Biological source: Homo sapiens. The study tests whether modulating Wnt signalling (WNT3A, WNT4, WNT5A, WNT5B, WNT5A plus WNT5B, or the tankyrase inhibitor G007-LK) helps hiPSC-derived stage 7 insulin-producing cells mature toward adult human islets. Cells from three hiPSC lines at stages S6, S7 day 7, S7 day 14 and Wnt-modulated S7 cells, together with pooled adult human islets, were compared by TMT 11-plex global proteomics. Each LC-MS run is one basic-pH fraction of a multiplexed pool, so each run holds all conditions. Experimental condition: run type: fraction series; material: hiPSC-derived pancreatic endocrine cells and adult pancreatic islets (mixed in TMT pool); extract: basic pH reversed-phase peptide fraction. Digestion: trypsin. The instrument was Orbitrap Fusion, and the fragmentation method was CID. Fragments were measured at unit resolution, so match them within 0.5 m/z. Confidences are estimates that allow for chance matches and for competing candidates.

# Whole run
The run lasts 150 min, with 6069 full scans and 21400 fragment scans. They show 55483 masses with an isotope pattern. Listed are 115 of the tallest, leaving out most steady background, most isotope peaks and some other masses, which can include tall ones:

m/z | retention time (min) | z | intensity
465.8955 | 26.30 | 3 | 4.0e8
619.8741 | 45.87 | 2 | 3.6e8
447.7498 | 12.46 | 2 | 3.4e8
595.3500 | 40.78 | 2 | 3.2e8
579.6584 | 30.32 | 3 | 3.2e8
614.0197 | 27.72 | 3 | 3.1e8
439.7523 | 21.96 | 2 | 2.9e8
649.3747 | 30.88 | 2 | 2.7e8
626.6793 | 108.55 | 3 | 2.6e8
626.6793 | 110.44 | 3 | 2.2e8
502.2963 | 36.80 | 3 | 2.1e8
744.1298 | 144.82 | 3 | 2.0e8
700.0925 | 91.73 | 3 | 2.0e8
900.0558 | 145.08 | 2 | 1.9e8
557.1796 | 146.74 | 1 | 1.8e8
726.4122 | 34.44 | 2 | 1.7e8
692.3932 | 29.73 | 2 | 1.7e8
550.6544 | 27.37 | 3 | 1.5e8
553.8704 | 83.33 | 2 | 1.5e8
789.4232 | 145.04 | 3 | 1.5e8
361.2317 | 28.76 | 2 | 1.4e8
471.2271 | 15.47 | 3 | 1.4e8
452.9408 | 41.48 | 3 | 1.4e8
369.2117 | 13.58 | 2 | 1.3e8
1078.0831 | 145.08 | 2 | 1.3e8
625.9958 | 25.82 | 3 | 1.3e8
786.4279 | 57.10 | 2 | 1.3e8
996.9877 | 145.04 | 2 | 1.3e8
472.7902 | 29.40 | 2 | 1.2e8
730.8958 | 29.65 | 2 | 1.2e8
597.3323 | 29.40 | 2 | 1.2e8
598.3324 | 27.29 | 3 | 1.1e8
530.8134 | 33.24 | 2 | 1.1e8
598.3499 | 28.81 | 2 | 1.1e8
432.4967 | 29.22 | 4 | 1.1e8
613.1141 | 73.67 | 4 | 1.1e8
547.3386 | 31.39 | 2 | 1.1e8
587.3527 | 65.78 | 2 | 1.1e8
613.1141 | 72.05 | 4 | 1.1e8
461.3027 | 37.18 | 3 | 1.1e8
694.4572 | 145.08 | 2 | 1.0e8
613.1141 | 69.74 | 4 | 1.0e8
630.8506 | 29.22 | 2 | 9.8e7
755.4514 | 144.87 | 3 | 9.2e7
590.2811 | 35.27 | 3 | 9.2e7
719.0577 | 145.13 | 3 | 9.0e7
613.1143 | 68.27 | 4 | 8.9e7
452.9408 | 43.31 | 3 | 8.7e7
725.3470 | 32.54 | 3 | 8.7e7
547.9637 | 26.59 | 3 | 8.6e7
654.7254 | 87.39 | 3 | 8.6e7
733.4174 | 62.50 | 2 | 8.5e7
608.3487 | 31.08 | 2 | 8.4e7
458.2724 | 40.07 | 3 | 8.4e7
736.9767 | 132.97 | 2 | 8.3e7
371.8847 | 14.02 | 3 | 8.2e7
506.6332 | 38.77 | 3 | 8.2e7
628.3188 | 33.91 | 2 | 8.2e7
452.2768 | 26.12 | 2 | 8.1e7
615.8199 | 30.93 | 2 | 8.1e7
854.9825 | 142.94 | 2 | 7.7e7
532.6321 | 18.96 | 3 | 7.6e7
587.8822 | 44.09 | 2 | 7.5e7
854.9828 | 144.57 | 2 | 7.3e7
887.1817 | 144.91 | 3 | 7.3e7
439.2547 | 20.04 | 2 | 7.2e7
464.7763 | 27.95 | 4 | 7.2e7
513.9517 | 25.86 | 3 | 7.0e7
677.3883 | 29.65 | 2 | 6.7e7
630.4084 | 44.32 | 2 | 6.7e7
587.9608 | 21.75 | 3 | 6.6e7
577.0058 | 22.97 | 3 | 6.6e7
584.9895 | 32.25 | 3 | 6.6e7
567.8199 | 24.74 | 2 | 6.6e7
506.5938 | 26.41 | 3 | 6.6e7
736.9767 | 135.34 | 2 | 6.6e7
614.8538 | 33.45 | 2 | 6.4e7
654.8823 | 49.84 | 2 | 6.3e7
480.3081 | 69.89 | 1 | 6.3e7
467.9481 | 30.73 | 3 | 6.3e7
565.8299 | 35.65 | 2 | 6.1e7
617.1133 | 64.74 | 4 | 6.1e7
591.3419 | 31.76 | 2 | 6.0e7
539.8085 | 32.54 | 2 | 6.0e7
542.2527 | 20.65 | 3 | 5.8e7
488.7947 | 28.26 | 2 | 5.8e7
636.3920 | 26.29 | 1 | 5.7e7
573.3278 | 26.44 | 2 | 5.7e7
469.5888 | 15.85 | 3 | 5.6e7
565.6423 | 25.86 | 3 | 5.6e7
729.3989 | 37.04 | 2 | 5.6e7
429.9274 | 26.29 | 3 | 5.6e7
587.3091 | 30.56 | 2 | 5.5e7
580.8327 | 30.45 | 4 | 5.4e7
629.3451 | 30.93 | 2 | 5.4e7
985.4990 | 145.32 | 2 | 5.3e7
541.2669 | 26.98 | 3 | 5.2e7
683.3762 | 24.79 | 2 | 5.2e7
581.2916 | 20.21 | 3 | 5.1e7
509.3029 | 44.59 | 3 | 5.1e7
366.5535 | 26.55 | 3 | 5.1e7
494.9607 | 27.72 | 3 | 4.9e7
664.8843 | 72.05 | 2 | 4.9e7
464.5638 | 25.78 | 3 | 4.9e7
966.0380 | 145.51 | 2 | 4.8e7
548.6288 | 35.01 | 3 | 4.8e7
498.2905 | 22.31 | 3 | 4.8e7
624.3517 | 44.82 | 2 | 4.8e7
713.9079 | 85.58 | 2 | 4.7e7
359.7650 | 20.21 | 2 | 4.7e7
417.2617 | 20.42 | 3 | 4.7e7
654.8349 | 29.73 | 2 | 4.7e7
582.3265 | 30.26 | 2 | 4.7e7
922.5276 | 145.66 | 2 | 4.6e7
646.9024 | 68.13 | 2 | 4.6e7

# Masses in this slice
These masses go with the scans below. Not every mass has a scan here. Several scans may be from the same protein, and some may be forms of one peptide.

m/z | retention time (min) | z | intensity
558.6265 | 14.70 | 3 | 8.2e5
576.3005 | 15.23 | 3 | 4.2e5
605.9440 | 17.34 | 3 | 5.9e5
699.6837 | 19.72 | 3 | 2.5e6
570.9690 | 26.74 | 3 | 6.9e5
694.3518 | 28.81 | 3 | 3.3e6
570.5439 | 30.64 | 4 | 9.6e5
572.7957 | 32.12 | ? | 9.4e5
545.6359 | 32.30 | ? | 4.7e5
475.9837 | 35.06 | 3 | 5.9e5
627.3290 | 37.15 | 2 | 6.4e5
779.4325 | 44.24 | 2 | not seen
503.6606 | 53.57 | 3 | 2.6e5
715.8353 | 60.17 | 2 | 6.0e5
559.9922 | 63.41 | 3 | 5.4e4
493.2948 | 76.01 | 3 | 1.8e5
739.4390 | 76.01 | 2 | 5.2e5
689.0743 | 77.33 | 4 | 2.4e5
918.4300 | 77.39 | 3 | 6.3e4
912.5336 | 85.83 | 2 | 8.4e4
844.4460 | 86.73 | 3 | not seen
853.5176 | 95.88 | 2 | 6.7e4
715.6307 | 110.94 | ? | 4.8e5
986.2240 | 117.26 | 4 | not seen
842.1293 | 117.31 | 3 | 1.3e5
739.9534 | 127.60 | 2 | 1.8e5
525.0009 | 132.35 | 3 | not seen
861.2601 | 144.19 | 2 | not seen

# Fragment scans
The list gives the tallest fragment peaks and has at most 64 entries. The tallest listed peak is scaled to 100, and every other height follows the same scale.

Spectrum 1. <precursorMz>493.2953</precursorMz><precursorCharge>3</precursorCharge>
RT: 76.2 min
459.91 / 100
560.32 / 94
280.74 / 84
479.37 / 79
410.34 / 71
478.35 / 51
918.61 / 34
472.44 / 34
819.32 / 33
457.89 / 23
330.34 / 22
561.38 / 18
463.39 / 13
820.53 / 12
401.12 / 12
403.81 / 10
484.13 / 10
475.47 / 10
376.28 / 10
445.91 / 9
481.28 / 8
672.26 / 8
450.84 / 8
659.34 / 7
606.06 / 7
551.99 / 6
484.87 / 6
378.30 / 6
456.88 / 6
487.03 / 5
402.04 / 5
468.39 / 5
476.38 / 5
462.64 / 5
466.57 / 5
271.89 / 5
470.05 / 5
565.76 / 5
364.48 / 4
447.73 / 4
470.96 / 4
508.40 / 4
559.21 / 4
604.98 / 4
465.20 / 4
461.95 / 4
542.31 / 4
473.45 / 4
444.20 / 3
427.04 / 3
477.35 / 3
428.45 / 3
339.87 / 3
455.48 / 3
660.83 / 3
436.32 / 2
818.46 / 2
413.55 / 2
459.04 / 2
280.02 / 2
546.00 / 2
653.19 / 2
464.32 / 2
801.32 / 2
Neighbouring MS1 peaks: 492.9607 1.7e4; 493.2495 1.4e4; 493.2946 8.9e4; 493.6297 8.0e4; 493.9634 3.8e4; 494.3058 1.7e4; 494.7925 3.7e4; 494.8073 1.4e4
Candidate: [TMT6plex]-VETLM[Oxidation]VPSK[TMT6plex] - 99%
Protein: Kinectin (KTN1, Q86UP2)
Peak assignments: 376.28 -> y1 | 463.39 -> y2 | 560.32 -> y3 | 280.74 -> y3^2 | 659.34 -> y4 | 330.34 -> y4^2 | 403.81 -> y5^2 | 559.21 -> b3 | 672.26 -> b4 | 819.32 -> b5 | 410.34 -> b5^2 | 918.61 -> b6 | 459.91 -> b6^2 | 401.12 -> b5-18^2 | 464.32 -> y2 13C | 561.38 -> y3 13C

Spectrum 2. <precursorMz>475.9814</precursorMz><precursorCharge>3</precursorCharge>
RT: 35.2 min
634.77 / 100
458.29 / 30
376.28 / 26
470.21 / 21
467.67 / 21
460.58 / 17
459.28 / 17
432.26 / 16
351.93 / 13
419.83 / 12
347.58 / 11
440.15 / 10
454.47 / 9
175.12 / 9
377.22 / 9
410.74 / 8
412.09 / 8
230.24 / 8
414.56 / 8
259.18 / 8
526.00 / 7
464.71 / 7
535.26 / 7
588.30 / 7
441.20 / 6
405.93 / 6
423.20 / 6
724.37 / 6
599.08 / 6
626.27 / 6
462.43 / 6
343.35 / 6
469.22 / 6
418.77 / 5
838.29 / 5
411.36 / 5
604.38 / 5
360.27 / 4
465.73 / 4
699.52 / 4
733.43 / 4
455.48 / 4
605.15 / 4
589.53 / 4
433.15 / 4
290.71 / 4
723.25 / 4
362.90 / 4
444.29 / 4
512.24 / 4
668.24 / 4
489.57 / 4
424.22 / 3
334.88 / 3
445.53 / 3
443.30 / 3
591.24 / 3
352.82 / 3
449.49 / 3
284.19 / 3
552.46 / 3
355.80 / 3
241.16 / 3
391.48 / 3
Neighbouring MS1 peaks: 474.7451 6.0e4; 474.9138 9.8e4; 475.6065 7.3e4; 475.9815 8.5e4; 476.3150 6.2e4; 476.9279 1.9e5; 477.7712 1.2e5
Candidate: no confident match

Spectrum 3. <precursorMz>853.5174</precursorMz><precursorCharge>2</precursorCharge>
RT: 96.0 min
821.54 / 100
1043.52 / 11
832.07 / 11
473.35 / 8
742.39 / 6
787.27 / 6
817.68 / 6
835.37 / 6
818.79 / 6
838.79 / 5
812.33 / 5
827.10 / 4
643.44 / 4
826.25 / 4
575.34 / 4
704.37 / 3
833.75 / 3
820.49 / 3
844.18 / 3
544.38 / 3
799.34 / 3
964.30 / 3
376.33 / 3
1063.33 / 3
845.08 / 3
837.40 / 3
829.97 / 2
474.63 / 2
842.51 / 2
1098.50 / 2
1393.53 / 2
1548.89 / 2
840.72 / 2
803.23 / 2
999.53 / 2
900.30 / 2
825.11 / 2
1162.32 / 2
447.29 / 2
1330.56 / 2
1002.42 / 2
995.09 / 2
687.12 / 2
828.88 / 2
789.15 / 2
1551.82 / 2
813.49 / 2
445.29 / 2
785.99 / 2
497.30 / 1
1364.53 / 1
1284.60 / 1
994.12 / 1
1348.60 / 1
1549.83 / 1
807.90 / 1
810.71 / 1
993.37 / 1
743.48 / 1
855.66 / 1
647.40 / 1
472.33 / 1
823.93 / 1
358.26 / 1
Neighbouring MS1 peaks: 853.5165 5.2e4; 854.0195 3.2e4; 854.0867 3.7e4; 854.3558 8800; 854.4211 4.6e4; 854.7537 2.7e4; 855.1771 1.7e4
Candidate: [TMT6plex]-QSVVVLM[Oxidation]GSLAK[TMT6plex] - 99%
Protein: Stalled ribosome sensor GCN1 (GCN1, Q92616)
Peak assignments: 376.33 -> y1 | 704.37 -> y5 | 544.38 -> b3 | 643.44 -> b4 | 742.39 -> b5 | 837.40 -> b6-18 | 743.48 -> b5 13C

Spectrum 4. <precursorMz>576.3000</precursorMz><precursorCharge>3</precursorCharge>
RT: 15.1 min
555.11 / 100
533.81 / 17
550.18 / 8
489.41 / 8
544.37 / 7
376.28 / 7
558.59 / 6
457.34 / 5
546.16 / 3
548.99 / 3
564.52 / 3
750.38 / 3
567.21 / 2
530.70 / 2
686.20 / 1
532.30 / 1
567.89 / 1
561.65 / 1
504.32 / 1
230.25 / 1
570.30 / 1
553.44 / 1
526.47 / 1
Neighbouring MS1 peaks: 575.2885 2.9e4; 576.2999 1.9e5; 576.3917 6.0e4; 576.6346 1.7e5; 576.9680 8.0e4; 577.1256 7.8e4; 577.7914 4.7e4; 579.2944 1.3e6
Candidate: [TMT6plex]-M[Oxidation]REAEDM[Oxidation]VQK[TMT6plex] - 90%
Protein: Mitotic spindle assembly checkpoint protein MAD1 (MAD1L1, Q9Y6D9)
Peak assignments: 376.28 -> y1 | 750.38 -> y4

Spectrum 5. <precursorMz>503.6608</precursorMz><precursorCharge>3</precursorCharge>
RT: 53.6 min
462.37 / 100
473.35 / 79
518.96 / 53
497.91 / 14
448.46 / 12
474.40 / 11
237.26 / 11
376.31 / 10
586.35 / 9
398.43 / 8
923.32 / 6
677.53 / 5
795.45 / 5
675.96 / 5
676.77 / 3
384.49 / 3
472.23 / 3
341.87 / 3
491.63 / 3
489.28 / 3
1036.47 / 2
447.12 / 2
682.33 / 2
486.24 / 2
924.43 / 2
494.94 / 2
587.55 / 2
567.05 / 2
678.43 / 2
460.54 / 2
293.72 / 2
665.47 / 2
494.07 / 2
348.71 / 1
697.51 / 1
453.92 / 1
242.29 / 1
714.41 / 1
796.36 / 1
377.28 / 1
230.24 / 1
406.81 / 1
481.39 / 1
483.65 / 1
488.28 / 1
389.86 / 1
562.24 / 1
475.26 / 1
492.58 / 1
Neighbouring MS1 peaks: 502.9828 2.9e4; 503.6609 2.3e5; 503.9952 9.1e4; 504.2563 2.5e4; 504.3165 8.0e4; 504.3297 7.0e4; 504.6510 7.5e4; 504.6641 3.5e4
Candidate: [TMT6plex]-RGAPALQLPK[TMT6plex] - 99%
Protein: Forkhead box protein K1 (FOXK1, P85037)
Peak assignments: 376.31 -> y1 | 473.35 -> y2 | 237.26 -> y2^2 | 586.35 -> y3 | 682.33 -> b5 | 341.87 -> b5^2 | 795.45 -> b6 | 398.43 -> b6^2 | 923.32 -> b7 | 462.37 -> b7^2 | 1036.47 -> b8 | 518.96 -> b8^2 | 489.28 -> y7-18^2 | 486.24 -> a3 | 497.91 -> precursor-18^3 | 377.28 -> y1 13C | 474.40 -> y2 13C | 796.36 -> b6 13C | 924.43 -> b7 13C

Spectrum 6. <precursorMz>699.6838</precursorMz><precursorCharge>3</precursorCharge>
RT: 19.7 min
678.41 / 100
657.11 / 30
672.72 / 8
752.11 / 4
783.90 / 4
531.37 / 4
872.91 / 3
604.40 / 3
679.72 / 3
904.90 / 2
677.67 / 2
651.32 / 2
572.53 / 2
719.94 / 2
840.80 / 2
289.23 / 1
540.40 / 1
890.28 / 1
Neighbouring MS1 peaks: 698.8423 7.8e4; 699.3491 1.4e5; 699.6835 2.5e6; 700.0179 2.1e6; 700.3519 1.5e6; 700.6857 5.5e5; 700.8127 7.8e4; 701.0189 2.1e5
Candidate: [TMT6plex]-M[Oxidation]K[TMT6plex]SEEQPM[Oxidation]DLENR - 90%
Protein: Remodeling and spacing factor 1 (RSF1, Q96T23)
Peak assignments: 289.23 -> y2 | 531.37 -> y4 | 604.40 -> b6^2 | 783.90 -> b9^2 | 904.90 -> b11^2

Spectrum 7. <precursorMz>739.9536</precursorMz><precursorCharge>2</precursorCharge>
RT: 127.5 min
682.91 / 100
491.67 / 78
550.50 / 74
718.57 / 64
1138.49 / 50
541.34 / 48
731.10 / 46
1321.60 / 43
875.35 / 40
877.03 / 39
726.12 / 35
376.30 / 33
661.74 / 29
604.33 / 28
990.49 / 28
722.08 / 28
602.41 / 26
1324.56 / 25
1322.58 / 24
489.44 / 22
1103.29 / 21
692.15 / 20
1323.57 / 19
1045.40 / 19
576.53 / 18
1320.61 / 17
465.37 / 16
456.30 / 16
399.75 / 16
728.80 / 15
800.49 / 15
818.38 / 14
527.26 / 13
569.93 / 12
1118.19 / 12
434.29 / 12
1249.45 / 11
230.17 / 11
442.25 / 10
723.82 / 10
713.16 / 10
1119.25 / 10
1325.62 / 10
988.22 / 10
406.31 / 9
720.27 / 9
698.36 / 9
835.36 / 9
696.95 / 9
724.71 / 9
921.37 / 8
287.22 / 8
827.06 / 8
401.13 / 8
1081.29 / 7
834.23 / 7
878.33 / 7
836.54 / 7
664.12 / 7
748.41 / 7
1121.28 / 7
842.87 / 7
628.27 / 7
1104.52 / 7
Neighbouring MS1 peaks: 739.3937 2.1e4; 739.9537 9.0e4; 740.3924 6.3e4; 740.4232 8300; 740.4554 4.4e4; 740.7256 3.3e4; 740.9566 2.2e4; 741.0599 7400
Candidate: [TMT6plex]-GFGIGSEILK[TMT6plex] - 99%
Protein: Diamine acetyltransferase 1 (SAT1, P21673)
Peak assignments: 376.30 -> y1 | 489.44 -> y2 | 602.41 -> y3 | 818.38 -> y5 | 875.35 -> y6 | 1045.40 -> y8 | 287.22 -> b1 | 434.29 -> b2 | 604.33 -> b4 | 748.41 -> b6 | 990.49 -> b8 | 800.49 -> y5-18 | 406.31 -> a2 | 731.10 -> precursor-18^2

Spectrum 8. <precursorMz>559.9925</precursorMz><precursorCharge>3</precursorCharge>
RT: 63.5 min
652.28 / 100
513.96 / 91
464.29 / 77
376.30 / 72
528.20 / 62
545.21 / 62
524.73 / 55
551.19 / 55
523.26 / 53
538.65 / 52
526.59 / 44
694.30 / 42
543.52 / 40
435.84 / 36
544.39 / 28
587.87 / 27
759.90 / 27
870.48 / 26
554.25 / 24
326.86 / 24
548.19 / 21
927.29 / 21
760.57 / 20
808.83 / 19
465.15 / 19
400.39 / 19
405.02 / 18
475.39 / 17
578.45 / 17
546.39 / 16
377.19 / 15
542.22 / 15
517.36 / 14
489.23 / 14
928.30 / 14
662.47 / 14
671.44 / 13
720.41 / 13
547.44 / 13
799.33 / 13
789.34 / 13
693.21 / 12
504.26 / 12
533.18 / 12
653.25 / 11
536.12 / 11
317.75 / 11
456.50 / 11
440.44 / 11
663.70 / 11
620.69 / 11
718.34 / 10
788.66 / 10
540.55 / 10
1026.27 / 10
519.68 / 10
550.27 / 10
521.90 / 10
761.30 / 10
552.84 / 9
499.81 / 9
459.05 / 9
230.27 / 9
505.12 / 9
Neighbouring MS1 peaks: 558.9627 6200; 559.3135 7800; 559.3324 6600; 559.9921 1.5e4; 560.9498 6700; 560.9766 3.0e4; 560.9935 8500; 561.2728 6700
Candidate: [TMT6plex]-SILQQAGVEM[Oxidation]K[TMT6plex] - 99%
Protein: Protein mono-ADP-ribosyltransferase PARP9 (PARP9, Q8IXQ6)
Peak assignments: 376.30 -> y1 | 523.26 -> y2 | 652.28 -> y3 | 326.86 -> y3^2 | 405.02 -> y5^2 | 440.44 -> y6^2 | 504.26 -> y7^2 | 543.52 -> b3 | 671.44 -> b4 | 799.33 -> b5 | 400.39 -> b5^2 | 870.48 -> b6 | 435.84 -> b6^2 | 464.29 -> b7^2 | 513.96 -> b8^2 | 578.45 -> b9^2 | 554.25 -> precursor-18^3 | 377.19 -> y1 13C | 653.25 -> y3 13C

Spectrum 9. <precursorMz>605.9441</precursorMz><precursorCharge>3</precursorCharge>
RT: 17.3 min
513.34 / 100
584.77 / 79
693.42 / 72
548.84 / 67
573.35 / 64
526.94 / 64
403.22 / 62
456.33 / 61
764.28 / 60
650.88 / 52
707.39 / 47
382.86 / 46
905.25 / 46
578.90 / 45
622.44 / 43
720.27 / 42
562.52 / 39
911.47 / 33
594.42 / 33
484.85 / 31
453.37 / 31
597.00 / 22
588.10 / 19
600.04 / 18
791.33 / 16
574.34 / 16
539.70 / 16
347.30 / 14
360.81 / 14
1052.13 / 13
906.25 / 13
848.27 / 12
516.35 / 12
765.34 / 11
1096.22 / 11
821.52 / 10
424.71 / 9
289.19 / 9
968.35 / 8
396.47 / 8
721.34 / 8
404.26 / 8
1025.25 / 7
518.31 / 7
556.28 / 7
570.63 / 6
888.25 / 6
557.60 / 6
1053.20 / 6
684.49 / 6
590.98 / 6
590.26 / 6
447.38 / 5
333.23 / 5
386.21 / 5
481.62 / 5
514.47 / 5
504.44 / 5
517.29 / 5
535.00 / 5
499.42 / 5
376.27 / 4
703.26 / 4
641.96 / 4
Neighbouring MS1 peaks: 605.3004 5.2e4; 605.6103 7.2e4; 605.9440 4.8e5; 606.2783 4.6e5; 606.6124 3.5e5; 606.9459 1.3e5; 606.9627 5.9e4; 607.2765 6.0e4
Candidate: [TMT6plex]-MGQM[Dioxidation]AMGGAM[Oxidation]GINNR - 45%; else [TMT6plex]-M[Dioxidation]GQMAMGGAM[Oxidation]GINNR - 20%; else [TMT6plex]-MGQMAM[Dioxidation]GGAM[Oxidation]GINNR - 20%
Localization is not certain.
Protein: Non-POU domain-containing octamer-binding protein (NONO, Q15233)
Peak assignments (top candidate): 289.19 -> y2 | 403.22 -> y3 | 516.35 -> y4 | 573.35 -> y5 | 720.27 -> y6 | 360.81 -> y6^2 | 791.33 -> y7 | 396.47 -> y7^2 | 848.27 -> y8 | 424.71 -> y8^2 | 905.25 -> y9 | 453.37 -> y9^2 | 911.47 -> b6 | 968.35 -> b7 | 484.85 -> b7^2 | 1025.25 -> b8 | 513.34 -> b8^2 | 1096.22 -> b9 | 548.84 -> b9^2 | 622.44 -> b10^2 | 650.88 -> b11^2 | 707.39 -> b12^2 | 764.28 -> b13^2 | 821.52 -> b14^2 | 386.21 -> y3-17 | 556.28 -> y5-17 | 703.26 -> y6-17 | 504.44 -> b8-18^2 | 539.70 -> b9-18^2 | 641.96 -> b11-18^2 | 333.23 -> a1 | 518.31 -> a3 | 600.04 -> precursor-18^3 | 404.26 -> y3 13C | 517.29 -> y4 13C | 574.34 -> y5 13C | 721.34 -> y6 13C | 906.25 -> y9 13C

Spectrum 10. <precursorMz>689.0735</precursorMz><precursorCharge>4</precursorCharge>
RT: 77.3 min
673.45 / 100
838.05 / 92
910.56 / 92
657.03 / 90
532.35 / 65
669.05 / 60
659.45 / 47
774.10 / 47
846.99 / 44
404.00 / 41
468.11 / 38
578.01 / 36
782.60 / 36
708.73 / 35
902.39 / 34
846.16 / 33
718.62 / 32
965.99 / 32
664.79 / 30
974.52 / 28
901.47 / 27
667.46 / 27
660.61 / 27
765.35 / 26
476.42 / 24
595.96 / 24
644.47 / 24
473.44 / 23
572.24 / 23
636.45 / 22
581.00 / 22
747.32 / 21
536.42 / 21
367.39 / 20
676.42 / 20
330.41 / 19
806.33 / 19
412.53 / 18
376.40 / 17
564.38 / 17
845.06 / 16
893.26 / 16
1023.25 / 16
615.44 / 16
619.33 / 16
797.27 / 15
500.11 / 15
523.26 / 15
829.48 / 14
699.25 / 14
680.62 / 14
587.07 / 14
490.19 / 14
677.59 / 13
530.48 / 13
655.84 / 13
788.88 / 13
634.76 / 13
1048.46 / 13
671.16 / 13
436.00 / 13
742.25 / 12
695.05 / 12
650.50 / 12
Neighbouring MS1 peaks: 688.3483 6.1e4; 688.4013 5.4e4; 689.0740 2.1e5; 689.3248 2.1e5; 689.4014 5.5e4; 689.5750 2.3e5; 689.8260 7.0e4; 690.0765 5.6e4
Candidate: [TMT6plex]-HYEM[Oxidation]QQQQFQHLYQEWER - 99%
Protein: YLP motif-containing protein 1 (YLPM1, P49750)
Peak assignments: 490.19 -> y3 | 619.33 -> y4 | 747.32 -> y5 | 581.00 -> y8^2 | 718.62 -> y10^2 | 782.60 -> y11^2 | 846.16 -> y12^2 | 974.52 -> y14^2 | 699.25 -> y15^3 | 742.25 -> y16^3 | 367.39 -> b1 | 530.48 -> b2 | 659.45 -> b3 | 330.41 -> b3^2 | 806.33 -> b4 | 404.00 -> b4^2 | 468.11 -> b5^2 | 595.96 -> b7^2 | 797.27 -> b10^2 | 910.56 -> y13^2 or y6 | 660.61 -> b3 13C

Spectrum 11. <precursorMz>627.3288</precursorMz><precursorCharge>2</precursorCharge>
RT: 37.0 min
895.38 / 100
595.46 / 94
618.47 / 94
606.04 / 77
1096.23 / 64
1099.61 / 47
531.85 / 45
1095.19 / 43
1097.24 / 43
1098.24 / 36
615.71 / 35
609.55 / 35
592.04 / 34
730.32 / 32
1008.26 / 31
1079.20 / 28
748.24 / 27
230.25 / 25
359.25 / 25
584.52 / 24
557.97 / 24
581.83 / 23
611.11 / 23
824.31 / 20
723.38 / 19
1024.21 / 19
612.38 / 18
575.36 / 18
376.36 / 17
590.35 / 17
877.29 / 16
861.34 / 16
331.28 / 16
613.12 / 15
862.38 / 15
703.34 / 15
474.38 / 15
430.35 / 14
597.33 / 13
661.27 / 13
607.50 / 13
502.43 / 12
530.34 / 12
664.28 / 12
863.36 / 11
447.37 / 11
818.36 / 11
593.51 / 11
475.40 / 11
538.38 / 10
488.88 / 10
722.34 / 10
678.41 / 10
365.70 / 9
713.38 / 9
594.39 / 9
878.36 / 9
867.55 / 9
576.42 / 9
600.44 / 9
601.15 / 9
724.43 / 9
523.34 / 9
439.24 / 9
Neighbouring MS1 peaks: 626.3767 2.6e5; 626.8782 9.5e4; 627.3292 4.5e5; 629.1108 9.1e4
Candidate: [TMT6plex]-EAC[Carbamidomethyl]ASFLAR - 99%
Protein: Kelch repeat and BTB domain-containing protein 6 (KBTBD6, Q86V97) (or a close relative)
Peak assignments: 664.28 -> y6 | 824.31 -> y7 | 895.38 -> y8 | 430.35 -> b2 | 590.35 -> b3 | 661.27 -> b4 | 748.24 -> b5 | 1008.26 -> b7 | 730.32 -> b5-18 | 331.28 -> a1 | 359.25 -> y3 or b1 | 877.29 -> b6-18 or y8-18 | 618.47 -> precursor-18^2

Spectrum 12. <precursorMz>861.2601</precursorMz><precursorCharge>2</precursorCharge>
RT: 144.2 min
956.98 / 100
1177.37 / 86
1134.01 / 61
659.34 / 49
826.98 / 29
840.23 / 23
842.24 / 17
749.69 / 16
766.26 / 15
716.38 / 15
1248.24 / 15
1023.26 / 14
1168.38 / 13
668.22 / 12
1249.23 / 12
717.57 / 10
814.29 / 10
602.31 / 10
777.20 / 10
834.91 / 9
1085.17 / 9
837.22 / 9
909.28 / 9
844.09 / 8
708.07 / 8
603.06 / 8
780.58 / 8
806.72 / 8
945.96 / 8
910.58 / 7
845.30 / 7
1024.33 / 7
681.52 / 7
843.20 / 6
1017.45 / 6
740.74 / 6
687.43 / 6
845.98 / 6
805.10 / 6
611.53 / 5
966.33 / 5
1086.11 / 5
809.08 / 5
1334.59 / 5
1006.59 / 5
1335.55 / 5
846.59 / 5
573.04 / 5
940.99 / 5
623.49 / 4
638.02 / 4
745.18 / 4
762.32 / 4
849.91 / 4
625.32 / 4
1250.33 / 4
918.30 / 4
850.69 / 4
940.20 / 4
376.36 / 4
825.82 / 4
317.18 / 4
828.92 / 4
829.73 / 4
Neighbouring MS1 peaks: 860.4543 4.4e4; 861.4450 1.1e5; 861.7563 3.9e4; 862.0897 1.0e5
Candidate: unassigned

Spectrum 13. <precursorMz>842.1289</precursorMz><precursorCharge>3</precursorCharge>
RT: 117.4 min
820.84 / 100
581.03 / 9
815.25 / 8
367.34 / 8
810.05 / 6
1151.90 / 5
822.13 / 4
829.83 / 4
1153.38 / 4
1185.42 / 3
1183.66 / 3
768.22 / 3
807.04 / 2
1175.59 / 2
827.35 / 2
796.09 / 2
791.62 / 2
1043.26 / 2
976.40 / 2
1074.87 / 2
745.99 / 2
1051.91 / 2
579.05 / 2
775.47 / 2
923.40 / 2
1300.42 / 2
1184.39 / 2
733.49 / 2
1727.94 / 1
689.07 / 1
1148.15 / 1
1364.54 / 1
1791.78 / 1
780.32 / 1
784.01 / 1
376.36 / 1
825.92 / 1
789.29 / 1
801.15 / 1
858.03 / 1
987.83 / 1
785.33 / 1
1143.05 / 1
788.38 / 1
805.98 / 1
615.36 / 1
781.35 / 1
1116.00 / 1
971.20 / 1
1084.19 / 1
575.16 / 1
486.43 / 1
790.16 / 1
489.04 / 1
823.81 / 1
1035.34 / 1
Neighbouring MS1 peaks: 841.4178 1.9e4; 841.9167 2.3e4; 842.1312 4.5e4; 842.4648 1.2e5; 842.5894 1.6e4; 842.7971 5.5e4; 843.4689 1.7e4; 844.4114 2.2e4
Candidate: [TMT6plex]-QQEMM[Oxidation]AALTDAIQDK[TMT6plex]K[TMT6plex] - 60%; else [TMT6plex]-QQEM[Oxidation]MAALTDAIQDK[TMT6plex]K[TMT6plex] - 30%
Localization is not certain.
Protein: Stalled ribosome sensor GCN1 (GCN1, Q92616)
Peak assignments (top candidate): 367.34 -> y2^2 | 581.03 -> y6^2 | 829.83 -> b13-18^2

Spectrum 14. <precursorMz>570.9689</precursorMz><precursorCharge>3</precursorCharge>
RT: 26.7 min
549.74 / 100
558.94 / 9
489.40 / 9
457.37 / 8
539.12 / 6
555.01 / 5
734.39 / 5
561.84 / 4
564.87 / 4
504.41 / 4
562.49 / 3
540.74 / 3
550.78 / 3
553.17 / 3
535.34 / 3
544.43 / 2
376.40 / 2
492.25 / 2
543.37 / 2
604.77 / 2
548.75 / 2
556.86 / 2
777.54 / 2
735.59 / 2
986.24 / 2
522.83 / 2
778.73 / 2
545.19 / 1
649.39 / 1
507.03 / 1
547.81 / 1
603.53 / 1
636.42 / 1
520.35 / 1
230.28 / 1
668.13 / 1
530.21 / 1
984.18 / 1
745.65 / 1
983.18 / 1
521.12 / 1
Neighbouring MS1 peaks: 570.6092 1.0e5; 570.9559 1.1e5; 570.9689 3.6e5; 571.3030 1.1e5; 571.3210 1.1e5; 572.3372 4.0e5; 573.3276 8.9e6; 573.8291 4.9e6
Candidate: [TMT6plex]-M[Oxidation]REAEDMVQK[TMT6plex] - 80%; else [TMT6plex]-MREAEDM[Oxidation]VQK[TMT6plex] - 10%
Localization is not certain.
Protein: Mitotic spindle assembly checkpoint protein MAD1 (MAD1L1, Q9Y6D9)
Peak assignments (top candidate): 376.40 -> y1 | 504.41 -> y2 | 734.39 -> y4 | 489.40 -> b6^2 | 555.01 -> b7^2

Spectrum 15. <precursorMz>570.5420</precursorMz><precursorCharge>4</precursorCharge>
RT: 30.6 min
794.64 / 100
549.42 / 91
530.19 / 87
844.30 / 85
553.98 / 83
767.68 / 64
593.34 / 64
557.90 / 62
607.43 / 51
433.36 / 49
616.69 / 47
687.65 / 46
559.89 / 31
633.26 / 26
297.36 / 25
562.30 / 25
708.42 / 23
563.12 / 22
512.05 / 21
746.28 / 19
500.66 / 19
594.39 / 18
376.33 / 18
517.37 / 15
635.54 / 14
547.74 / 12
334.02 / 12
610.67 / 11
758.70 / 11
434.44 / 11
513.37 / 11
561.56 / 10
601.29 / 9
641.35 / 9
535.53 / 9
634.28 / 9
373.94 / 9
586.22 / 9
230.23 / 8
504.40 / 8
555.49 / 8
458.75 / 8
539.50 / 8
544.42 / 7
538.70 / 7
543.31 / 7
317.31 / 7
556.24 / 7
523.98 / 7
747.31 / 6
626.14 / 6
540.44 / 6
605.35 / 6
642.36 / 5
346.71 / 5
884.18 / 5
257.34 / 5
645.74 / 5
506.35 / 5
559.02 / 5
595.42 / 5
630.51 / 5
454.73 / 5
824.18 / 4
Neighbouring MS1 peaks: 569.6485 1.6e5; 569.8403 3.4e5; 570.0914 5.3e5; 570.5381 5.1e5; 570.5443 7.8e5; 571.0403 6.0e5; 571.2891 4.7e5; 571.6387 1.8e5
Candidate: [TMT6plex]-C[Carbamidomethyl]NEIC[Carbamidomethyl]C[Carbamidomethyl]VDK[TMT6plex]EHK[TMT6plex] - 99%
Protein: Transcriptional repressor NF-X1 (NFX1, Q12986)
Peak assignments: 376.33 -> y1 | 513.37 -> y2 | 257.34 -> y2^2 | 557.90 -> y5^2 | 607.43 -> y6^2 | 687.65 -> y7^2 | 767.68 -> y8^2 | 512.05 -> y8^3 | 824.18 -> y9^2 | 504.40 -> b2 | 633.26 -> b3 | 746.28 -> b4 | 884.18 -> b10^2 | 635.54 -> b11^3 | 605.35 -> a3 | 634.28 -> b3 13C | 747.31 -> b4 13C

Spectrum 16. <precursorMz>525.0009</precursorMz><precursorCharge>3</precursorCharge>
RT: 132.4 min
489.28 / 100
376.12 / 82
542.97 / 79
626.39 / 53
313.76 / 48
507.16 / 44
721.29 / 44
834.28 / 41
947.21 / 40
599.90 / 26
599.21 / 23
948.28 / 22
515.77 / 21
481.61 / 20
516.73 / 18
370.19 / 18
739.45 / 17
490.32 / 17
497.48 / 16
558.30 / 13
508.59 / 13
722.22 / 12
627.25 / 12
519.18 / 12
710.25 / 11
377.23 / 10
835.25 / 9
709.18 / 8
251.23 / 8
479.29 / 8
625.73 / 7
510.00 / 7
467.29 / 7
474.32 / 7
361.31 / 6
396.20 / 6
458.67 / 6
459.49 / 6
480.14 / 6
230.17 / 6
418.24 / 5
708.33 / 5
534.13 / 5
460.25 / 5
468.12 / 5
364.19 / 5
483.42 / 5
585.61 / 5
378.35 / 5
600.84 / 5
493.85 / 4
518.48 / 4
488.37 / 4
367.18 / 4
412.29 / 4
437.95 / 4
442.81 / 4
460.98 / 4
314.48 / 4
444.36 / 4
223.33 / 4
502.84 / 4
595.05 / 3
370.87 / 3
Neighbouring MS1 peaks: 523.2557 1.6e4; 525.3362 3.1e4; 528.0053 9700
Candidate: [TMT6plex]-SGIAYILHLK[TMT6plex] - 99%
Protein: Low-density lipoprotein receptor-related protein 2 (LRP2, P98164)
Peak assignments: 376.12 -> y1 | 489.28 -> y2 | 626.39 -> y3 | 313.76 -> y3^2 | 739.45 -> y4 | 370.19 -> y4^2 | 508.59 -> y6^2 | 558.30 -> b4 | 721.29 -> b5 | 834.28 -> b6 | 474.32 -> b7^2 | 542.97 -> b8^2 | 599.21 -> b9^2 | 519.18 -> precursor-18^3 | 377.23 -> y1 13C | 490.32 -> y2 13C | 627.25 -> y3 13C | 722.22 -> b5 13C | 835.25 -> b6 13C

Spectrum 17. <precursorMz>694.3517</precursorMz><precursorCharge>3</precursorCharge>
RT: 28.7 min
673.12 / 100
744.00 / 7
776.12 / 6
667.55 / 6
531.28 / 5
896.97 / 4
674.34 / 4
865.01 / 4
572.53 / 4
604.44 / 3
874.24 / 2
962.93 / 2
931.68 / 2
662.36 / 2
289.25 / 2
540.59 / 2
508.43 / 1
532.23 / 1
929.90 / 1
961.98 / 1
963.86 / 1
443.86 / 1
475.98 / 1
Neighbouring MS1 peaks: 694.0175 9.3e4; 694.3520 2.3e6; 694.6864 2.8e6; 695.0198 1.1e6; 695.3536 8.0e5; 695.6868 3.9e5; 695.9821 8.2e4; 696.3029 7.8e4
Against scan 6, the neutral mass is about 16.00 Da lighter. Recurring here: that scan's b6^2 and y4. Shifted by that mass, divided by the ion's charge: that scan's b9^2 to 776.12, b11^2 to 896.97.
Candidate: [TMT6plex]-M[Oxidation]K[TMT6plex]SEEQPMDLENR - 90%
Protein: Remodeling and spacing factor 1 (RSF1, Q96T23)
Peak assignments: 531.28 -> y4 | 874.24 -> y7 | 604.44 -> b6^2 | 776.12 -> b9^2 | 896.97 -> b11^2 | 532.23 -> y4 13C

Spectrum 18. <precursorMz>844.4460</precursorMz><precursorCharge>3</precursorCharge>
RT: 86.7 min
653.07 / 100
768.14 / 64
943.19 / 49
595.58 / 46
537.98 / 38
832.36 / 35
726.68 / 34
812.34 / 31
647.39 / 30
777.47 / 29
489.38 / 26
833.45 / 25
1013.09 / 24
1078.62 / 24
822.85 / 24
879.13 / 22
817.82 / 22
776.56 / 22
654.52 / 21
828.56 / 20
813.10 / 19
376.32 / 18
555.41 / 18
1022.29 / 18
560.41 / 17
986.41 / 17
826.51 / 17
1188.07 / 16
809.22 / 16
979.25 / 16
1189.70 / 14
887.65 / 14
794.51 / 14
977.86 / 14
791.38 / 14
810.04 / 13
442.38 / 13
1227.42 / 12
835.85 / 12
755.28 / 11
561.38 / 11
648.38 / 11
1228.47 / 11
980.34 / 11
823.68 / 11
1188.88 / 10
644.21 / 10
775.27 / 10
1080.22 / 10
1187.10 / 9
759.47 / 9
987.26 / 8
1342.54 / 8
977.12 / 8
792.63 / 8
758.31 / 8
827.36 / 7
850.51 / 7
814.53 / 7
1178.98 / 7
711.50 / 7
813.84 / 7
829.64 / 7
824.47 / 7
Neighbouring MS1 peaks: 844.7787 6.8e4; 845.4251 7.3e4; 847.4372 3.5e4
Candidate: [TMT6plex]-K[TMT6plex]EENDDDFTFGQSALK[TMT6plex] - 99%
Protein: S1 RNA-binding domain-containing protein 1 (SRBD1, Q8N5C6)
Peak assignments: 376.32 -> y1 | 489.38 -> y2 | 560.41 -> y3 | 647.39 -> y4 | 832.36 -> y6 | 537.98 -> b5^2 | 1189.70 -> b6 | 595.58 -> b6^2 | 653.07 -> b7^2 | 726.68 -> b8^2 | 850.51 -> b10^2 | 879.13 -> b11^2 | 943.19 -> b12^2 | 986.41 -> b13^2 | 1022.29 -> b14^2 | 1078.62 -> b15^2 | 814.53 -> y6-18 | 768.14 -> b9-18^2 | 1013.09 -> b14-18^2 | 648.38 -> y4 13C

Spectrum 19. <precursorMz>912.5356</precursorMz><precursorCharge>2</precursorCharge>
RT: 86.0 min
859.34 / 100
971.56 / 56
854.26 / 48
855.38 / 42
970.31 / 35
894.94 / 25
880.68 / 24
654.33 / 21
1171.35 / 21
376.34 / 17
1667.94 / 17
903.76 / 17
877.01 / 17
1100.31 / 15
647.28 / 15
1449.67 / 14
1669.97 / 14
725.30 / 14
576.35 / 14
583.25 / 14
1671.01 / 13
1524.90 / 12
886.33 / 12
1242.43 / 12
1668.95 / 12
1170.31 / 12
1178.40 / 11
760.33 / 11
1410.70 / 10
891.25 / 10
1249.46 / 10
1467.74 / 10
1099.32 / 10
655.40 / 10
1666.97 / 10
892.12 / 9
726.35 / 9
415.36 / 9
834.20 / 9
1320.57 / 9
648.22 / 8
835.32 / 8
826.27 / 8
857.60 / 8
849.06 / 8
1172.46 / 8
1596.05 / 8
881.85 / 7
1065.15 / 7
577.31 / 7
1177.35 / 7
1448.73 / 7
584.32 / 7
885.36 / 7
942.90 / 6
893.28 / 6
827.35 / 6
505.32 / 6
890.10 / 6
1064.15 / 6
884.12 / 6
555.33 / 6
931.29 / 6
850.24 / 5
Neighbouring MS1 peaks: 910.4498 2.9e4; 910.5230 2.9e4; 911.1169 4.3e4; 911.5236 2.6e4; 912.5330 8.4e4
Candidate: [TMT6plex]-AGGPAAAEPLLAAEK[TMT6plex] - 99%
Protein: Vesicle transport protein SFT2C (SFT2D3, Q587I9)
Peak assignments: 376.34 -> y1 | 505.32 -> y2 | 576.35 -> y3 | 647.28 -> y4 | 760.33 -> y5 | 970.31 -> y7 | 415.36 -> b3 | 583.25 -> b5 | 654.33 -> b6 | 725.30 -> b7 | 854.26 -> b8 | 1177.35 -> b11 | 1449.67 -> y13-17 | 555.33 -> a5 | 826.27 -> a8 | 903.76 -> precursor-18^2 | 577.31 -> y3 13C | 584.32 -> b5 13C | 648.22 -> y4 13C | 655.40 -> b6 13C

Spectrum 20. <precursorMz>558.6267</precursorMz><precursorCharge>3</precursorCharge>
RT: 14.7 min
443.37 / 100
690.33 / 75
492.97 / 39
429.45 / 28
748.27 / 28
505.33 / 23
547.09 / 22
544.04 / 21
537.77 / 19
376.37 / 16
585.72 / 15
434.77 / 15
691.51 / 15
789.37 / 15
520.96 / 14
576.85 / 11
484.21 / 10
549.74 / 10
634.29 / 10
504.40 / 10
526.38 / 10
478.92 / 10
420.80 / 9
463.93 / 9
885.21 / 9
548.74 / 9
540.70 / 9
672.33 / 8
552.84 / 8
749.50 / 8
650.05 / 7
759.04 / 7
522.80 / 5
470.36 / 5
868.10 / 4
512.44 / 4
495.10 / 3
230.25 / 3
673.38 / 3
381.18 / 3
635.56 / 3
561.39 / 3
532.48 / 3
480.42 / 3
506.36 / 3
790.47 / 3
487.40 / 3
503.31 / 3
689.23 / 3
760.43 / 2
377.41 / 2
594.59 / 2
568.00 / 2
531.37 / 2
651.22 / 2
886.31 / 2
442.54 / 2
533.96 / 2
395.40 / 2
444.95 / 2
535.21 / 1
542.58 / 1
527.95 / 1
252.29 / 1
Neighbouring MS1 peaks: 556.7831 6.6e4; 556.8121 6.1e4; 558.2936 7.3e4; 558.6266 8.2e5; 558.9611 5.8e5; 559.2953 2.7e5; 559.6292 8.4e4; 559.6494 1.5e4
Candidate: [TMT6plex]-GW[Dioxidation]ENHVEGQK[TMT6plex] - 85%
Protein: Cytoplasmic dynein 1 heavy chain 1 (DYNC1H1, Q14204)
Peak assignments: 376.37 -> y1 | 504.40 -> y2 | 561.39 -> y3 | 690.33 -> y4 | 789.37 -> y5 | 463.93 -> y6^2 | 520.96 -> y7^2 | 505.33 -> b2 | 634.29 -> b3 | 748.27 -> b4 | 885.21 -> b5 | 443.37 -> b5^2 | 492.97 -> b6^2 | 650.05 -> b9^2 | 672.33 -> y4-18 | 585.72 -> b8^2 or y8^2 | 377.41 -> y1 13C | 506.36 -> b2 13C | 691.51 -> y4 13C | 790.47 -> y5 13C | 886.31 -> b5 13C

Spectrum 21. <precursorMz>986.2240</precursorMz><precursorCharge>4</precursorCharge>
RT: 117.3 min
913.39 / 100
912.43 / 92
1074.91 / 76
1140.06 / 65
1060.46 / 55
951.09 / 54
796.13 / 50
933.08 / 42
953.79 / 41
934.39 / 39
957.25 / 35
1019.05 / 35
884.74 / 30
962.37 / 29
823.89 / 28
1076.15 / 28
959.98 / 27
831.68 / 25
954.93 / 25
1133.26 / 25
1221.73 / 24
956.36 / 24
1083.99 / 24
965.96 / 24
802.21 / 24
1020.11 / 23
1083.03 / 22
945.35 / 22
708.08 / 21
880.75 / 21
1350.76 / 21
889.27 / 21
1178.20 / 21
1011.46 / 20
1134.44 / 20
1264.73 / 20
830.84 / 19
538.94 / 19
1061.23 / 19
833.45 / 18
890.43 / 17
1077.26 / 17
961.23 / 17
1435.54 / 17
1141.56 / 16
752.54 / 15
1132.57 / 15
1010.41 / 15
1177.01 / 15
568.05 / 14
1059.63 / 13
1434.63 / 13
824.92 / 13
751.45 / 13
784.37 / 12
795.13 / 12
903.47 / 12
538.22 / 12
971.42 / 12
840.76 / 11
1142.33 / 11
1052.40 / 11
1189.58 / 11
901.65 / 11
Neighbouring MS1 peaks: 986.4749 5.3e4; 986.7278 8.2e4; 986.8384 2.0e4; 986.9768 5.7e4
Candidate: [TMT6plex]-AHFIM[Oxidation]DDPAGNSYLQNVYAPEDDPEM[Oxidation]K[TMT6plex]VER - 90%
Protein: Zinc finger protein ZPR1 (ZPR1, O75312)
Peak assignments: 912.43 -> y13^2 | 1019.05 -> y15^2 | 1083.03 -> y16^2 | 1140.06 -> y17^2 | 1264.73 -> y19^2 | 1434.63 -> y23^2 | 538.22 -> b7^2 | 708.08 -> b11^2 | 751.45 -> b12^2 | 953.79 -> b15^2 | 1060.46 -> b17^2 | 1141.56 -> b18^2 | 1177.01 -> b19^2

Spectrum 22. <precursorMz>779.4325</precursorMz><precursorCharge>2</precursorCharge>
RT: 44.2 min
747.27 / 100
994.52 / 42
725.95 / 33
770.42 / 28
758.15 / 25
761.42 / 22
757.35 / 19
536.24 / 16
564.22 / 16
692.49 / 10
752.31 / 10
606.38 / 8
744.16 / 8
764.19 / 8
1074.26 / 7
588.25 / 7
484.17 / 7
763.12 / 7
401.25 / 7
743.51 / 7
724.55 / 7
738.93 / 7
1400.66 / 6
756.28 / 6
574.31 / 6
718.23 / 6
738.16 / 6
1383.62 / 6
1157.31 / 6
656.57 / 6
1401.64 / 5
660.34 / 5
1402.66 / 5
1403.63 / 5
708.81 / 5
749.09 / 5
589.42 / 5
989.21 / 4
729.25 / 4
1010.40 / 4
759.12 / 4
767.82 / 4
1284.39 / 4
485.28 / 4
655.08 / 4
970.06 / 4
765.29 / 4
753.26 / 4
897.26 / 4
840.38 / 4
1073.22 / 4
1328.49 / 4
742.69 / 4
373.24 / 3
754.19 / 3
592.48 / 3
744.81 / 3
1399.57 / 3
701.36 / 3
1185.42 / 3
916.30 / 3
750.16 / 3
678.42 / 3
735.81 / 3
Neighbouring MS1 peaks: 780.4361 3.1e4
Candidate: [TMT6plex]-GNYPGPSSPVVVR - 99%
Protein: Unconventional myosin-IXa (MYO9A, B2RTY4)
Peak assignments: 743.51 -> y7 | 840.38 -> y8 | 994.52 -> y10 | 401.25 -> b2 | 564.22 -> b3 | 718.23 -> b5 | 1383.62 -> b12 | 701.36 -> b5-17 | 536.24 -> a3 | 770.42 -> precursor-18^2

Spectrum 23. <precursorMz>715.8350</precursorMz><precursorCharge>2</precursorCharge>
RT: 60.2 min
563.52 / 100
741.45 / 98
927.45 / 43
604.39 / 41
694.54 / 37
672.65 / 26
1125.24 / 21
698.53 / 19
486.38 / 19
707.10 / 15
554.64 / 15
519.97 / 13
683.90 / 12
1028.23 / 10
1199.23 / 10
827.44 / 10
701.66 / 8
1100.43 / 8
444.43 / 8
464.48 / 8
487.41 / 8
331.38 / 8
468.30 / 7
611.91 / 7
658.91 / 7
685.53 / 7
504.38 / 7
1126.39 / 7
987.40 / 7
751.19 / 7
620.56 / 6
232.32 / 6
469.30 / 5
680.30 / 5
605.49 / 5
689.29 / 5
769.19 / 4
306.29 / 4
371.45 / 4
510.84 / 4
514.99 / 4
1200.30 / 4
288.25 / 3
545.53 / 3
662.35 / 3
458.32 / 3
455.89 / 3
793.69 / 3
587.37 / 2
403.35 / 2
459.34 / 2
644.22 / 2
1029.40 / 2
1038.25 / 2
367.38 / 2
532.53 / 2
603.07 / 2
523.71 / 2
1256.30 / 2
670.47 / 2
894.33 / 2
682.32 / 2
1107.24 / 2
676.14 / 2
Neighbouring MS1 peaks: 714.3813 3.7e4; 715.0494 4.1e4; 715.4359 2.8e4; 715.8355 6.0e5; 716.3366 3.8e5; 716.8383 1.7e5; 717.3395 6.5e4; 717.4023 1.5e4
Candidate: unknown

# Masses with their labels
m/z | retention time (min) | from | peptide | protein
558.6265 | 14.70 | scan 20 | [TMT6plex]-GW[Dioxidation]ENHVEGQK[TMT6plex] | DYNC1H1
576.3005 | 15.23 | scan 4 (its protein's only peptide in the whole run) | [TMT6plex]-M[Oxidation]REAEDM[Oxidation]VQK[TMT6plex] | MAD1L1 (rests on one peptide)
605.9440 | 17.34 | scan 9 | [TMT6plex]-MGQM[Dioxidation]AMGGAM[Oxidation]GINNR (site uncertain) | NONO
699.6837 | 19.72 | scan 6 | [TMT6plex]-M[Oxidation]K[TMT6plex]SEEQPM[Oxidation]DLENR | RSF1
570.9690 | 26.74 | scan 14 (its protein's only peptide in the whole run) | [TMT6plex]-M[Oxidation]REAEDMVQK[TMT6plex] (site uncertain) | MAD1L1 (rests on one peptide)
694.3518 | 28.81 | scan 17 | [TMT6plex]-M[Oxidation]K[TMT6plex]SEEQPMDLENR | RSF1
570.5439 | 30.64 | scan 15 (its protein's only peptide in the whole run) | [TMT6plex]-C[Carbamidomethyl]NEIC[Carbamidomethyl]C[Carbamidomethyl]VDK[TMT6plex]EHK[TMT6plex] | NFX1 (rests on one peptide)
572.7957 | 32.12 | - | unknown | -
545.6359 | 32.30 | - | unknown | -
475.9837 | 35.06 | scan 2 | unknown | -
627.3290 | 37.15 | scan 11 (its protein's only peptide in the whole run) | [TMT6plex]-EAC[Carbamidomethyl]ASFLAR | KBTBD6 (or a close relative) (rests on one peptide)
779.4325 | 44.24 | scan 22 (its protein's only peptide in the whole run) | [TMT6plex]-GNYPGPSSPVVVR | MYO9A (rests on one peptide)
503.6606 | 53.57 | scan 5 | [TMT6plex]-RGAPALQLPK[TMT6plex] | FOXK1
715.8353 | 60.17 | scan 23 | unknown | -
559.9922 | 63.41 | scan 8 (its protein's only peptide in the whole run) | [TMT6plex]-SILQQAGVEM[Oxidation]K[TMT6plex] | PARP9 (rests on one peptide)
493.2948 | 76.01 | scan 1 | [TMT6plex]-VETLM[Oxidation]VPSK[TMT6plex] | KTN1
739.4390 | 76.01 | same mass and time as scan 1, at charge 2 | [TMT6plex]-VETLM[Oxidation]VPSK[TMT6plex] | KTN1
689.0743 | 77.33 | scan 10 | [TMT6plex]-HYEM[Oxidation]QQQQFQHLYQEWER | YLPM1
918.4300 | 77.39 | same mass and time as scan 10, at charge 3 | [TMT6plex]-HYEM[Oxidation]QQQQFQHLYQEWER | YLPM1
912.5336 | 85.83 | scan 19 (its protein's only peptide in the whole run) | [TMT6plex]-AGGPAAAEPLLAAEK[TMT6plex] | SFT2D3 (rests on one peptide)
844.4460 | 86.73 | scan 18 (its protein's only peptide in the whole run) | [TMT6plex]-K[TMT6plex]EENDDDFTFGQSALK[TMT6plex] | SRBD1 (rests on one peptide)
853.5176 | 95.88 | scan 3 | [TMT6plex]-QSVVVLM[Oxidation]GSLAK[TMT6plex] | GCN1
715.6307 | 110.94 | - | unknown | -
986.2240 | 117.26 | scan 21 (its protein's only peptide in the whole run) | [TMT6plex]-AHFIM[Oxidation]DDPAGNSYLQNVYAPEDDPEM[Oxidation]K[TMT6plex]VER | ZPR1 (rests on one peptide)
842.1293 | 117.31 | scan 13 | [TMT6plex]-QQEMM[Oxidation]AALTDAIQDK[TMT6plex]K[TMT6plex] (site uncertain) | GCN1
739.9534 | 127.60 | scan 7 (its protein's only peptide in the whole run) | [TMT6plex]-GFGIGSEILK[TMT6plex] | SAT1 (rests on one peptide)
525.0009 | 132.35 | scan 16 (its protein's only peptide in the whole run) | [TMT6plex]-SGIAYILHLK[TMT6plex] | LRP2 (rests on one peptide)
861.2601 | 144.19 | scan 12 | unknown | -

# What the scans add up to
- Scans 3 and 13: 2 peptides of Stalled ribosome sensor GCN1 (GCN1, Q92616). These scans cover residues 1317-1328 and 1415-1430 of its 2671 residues.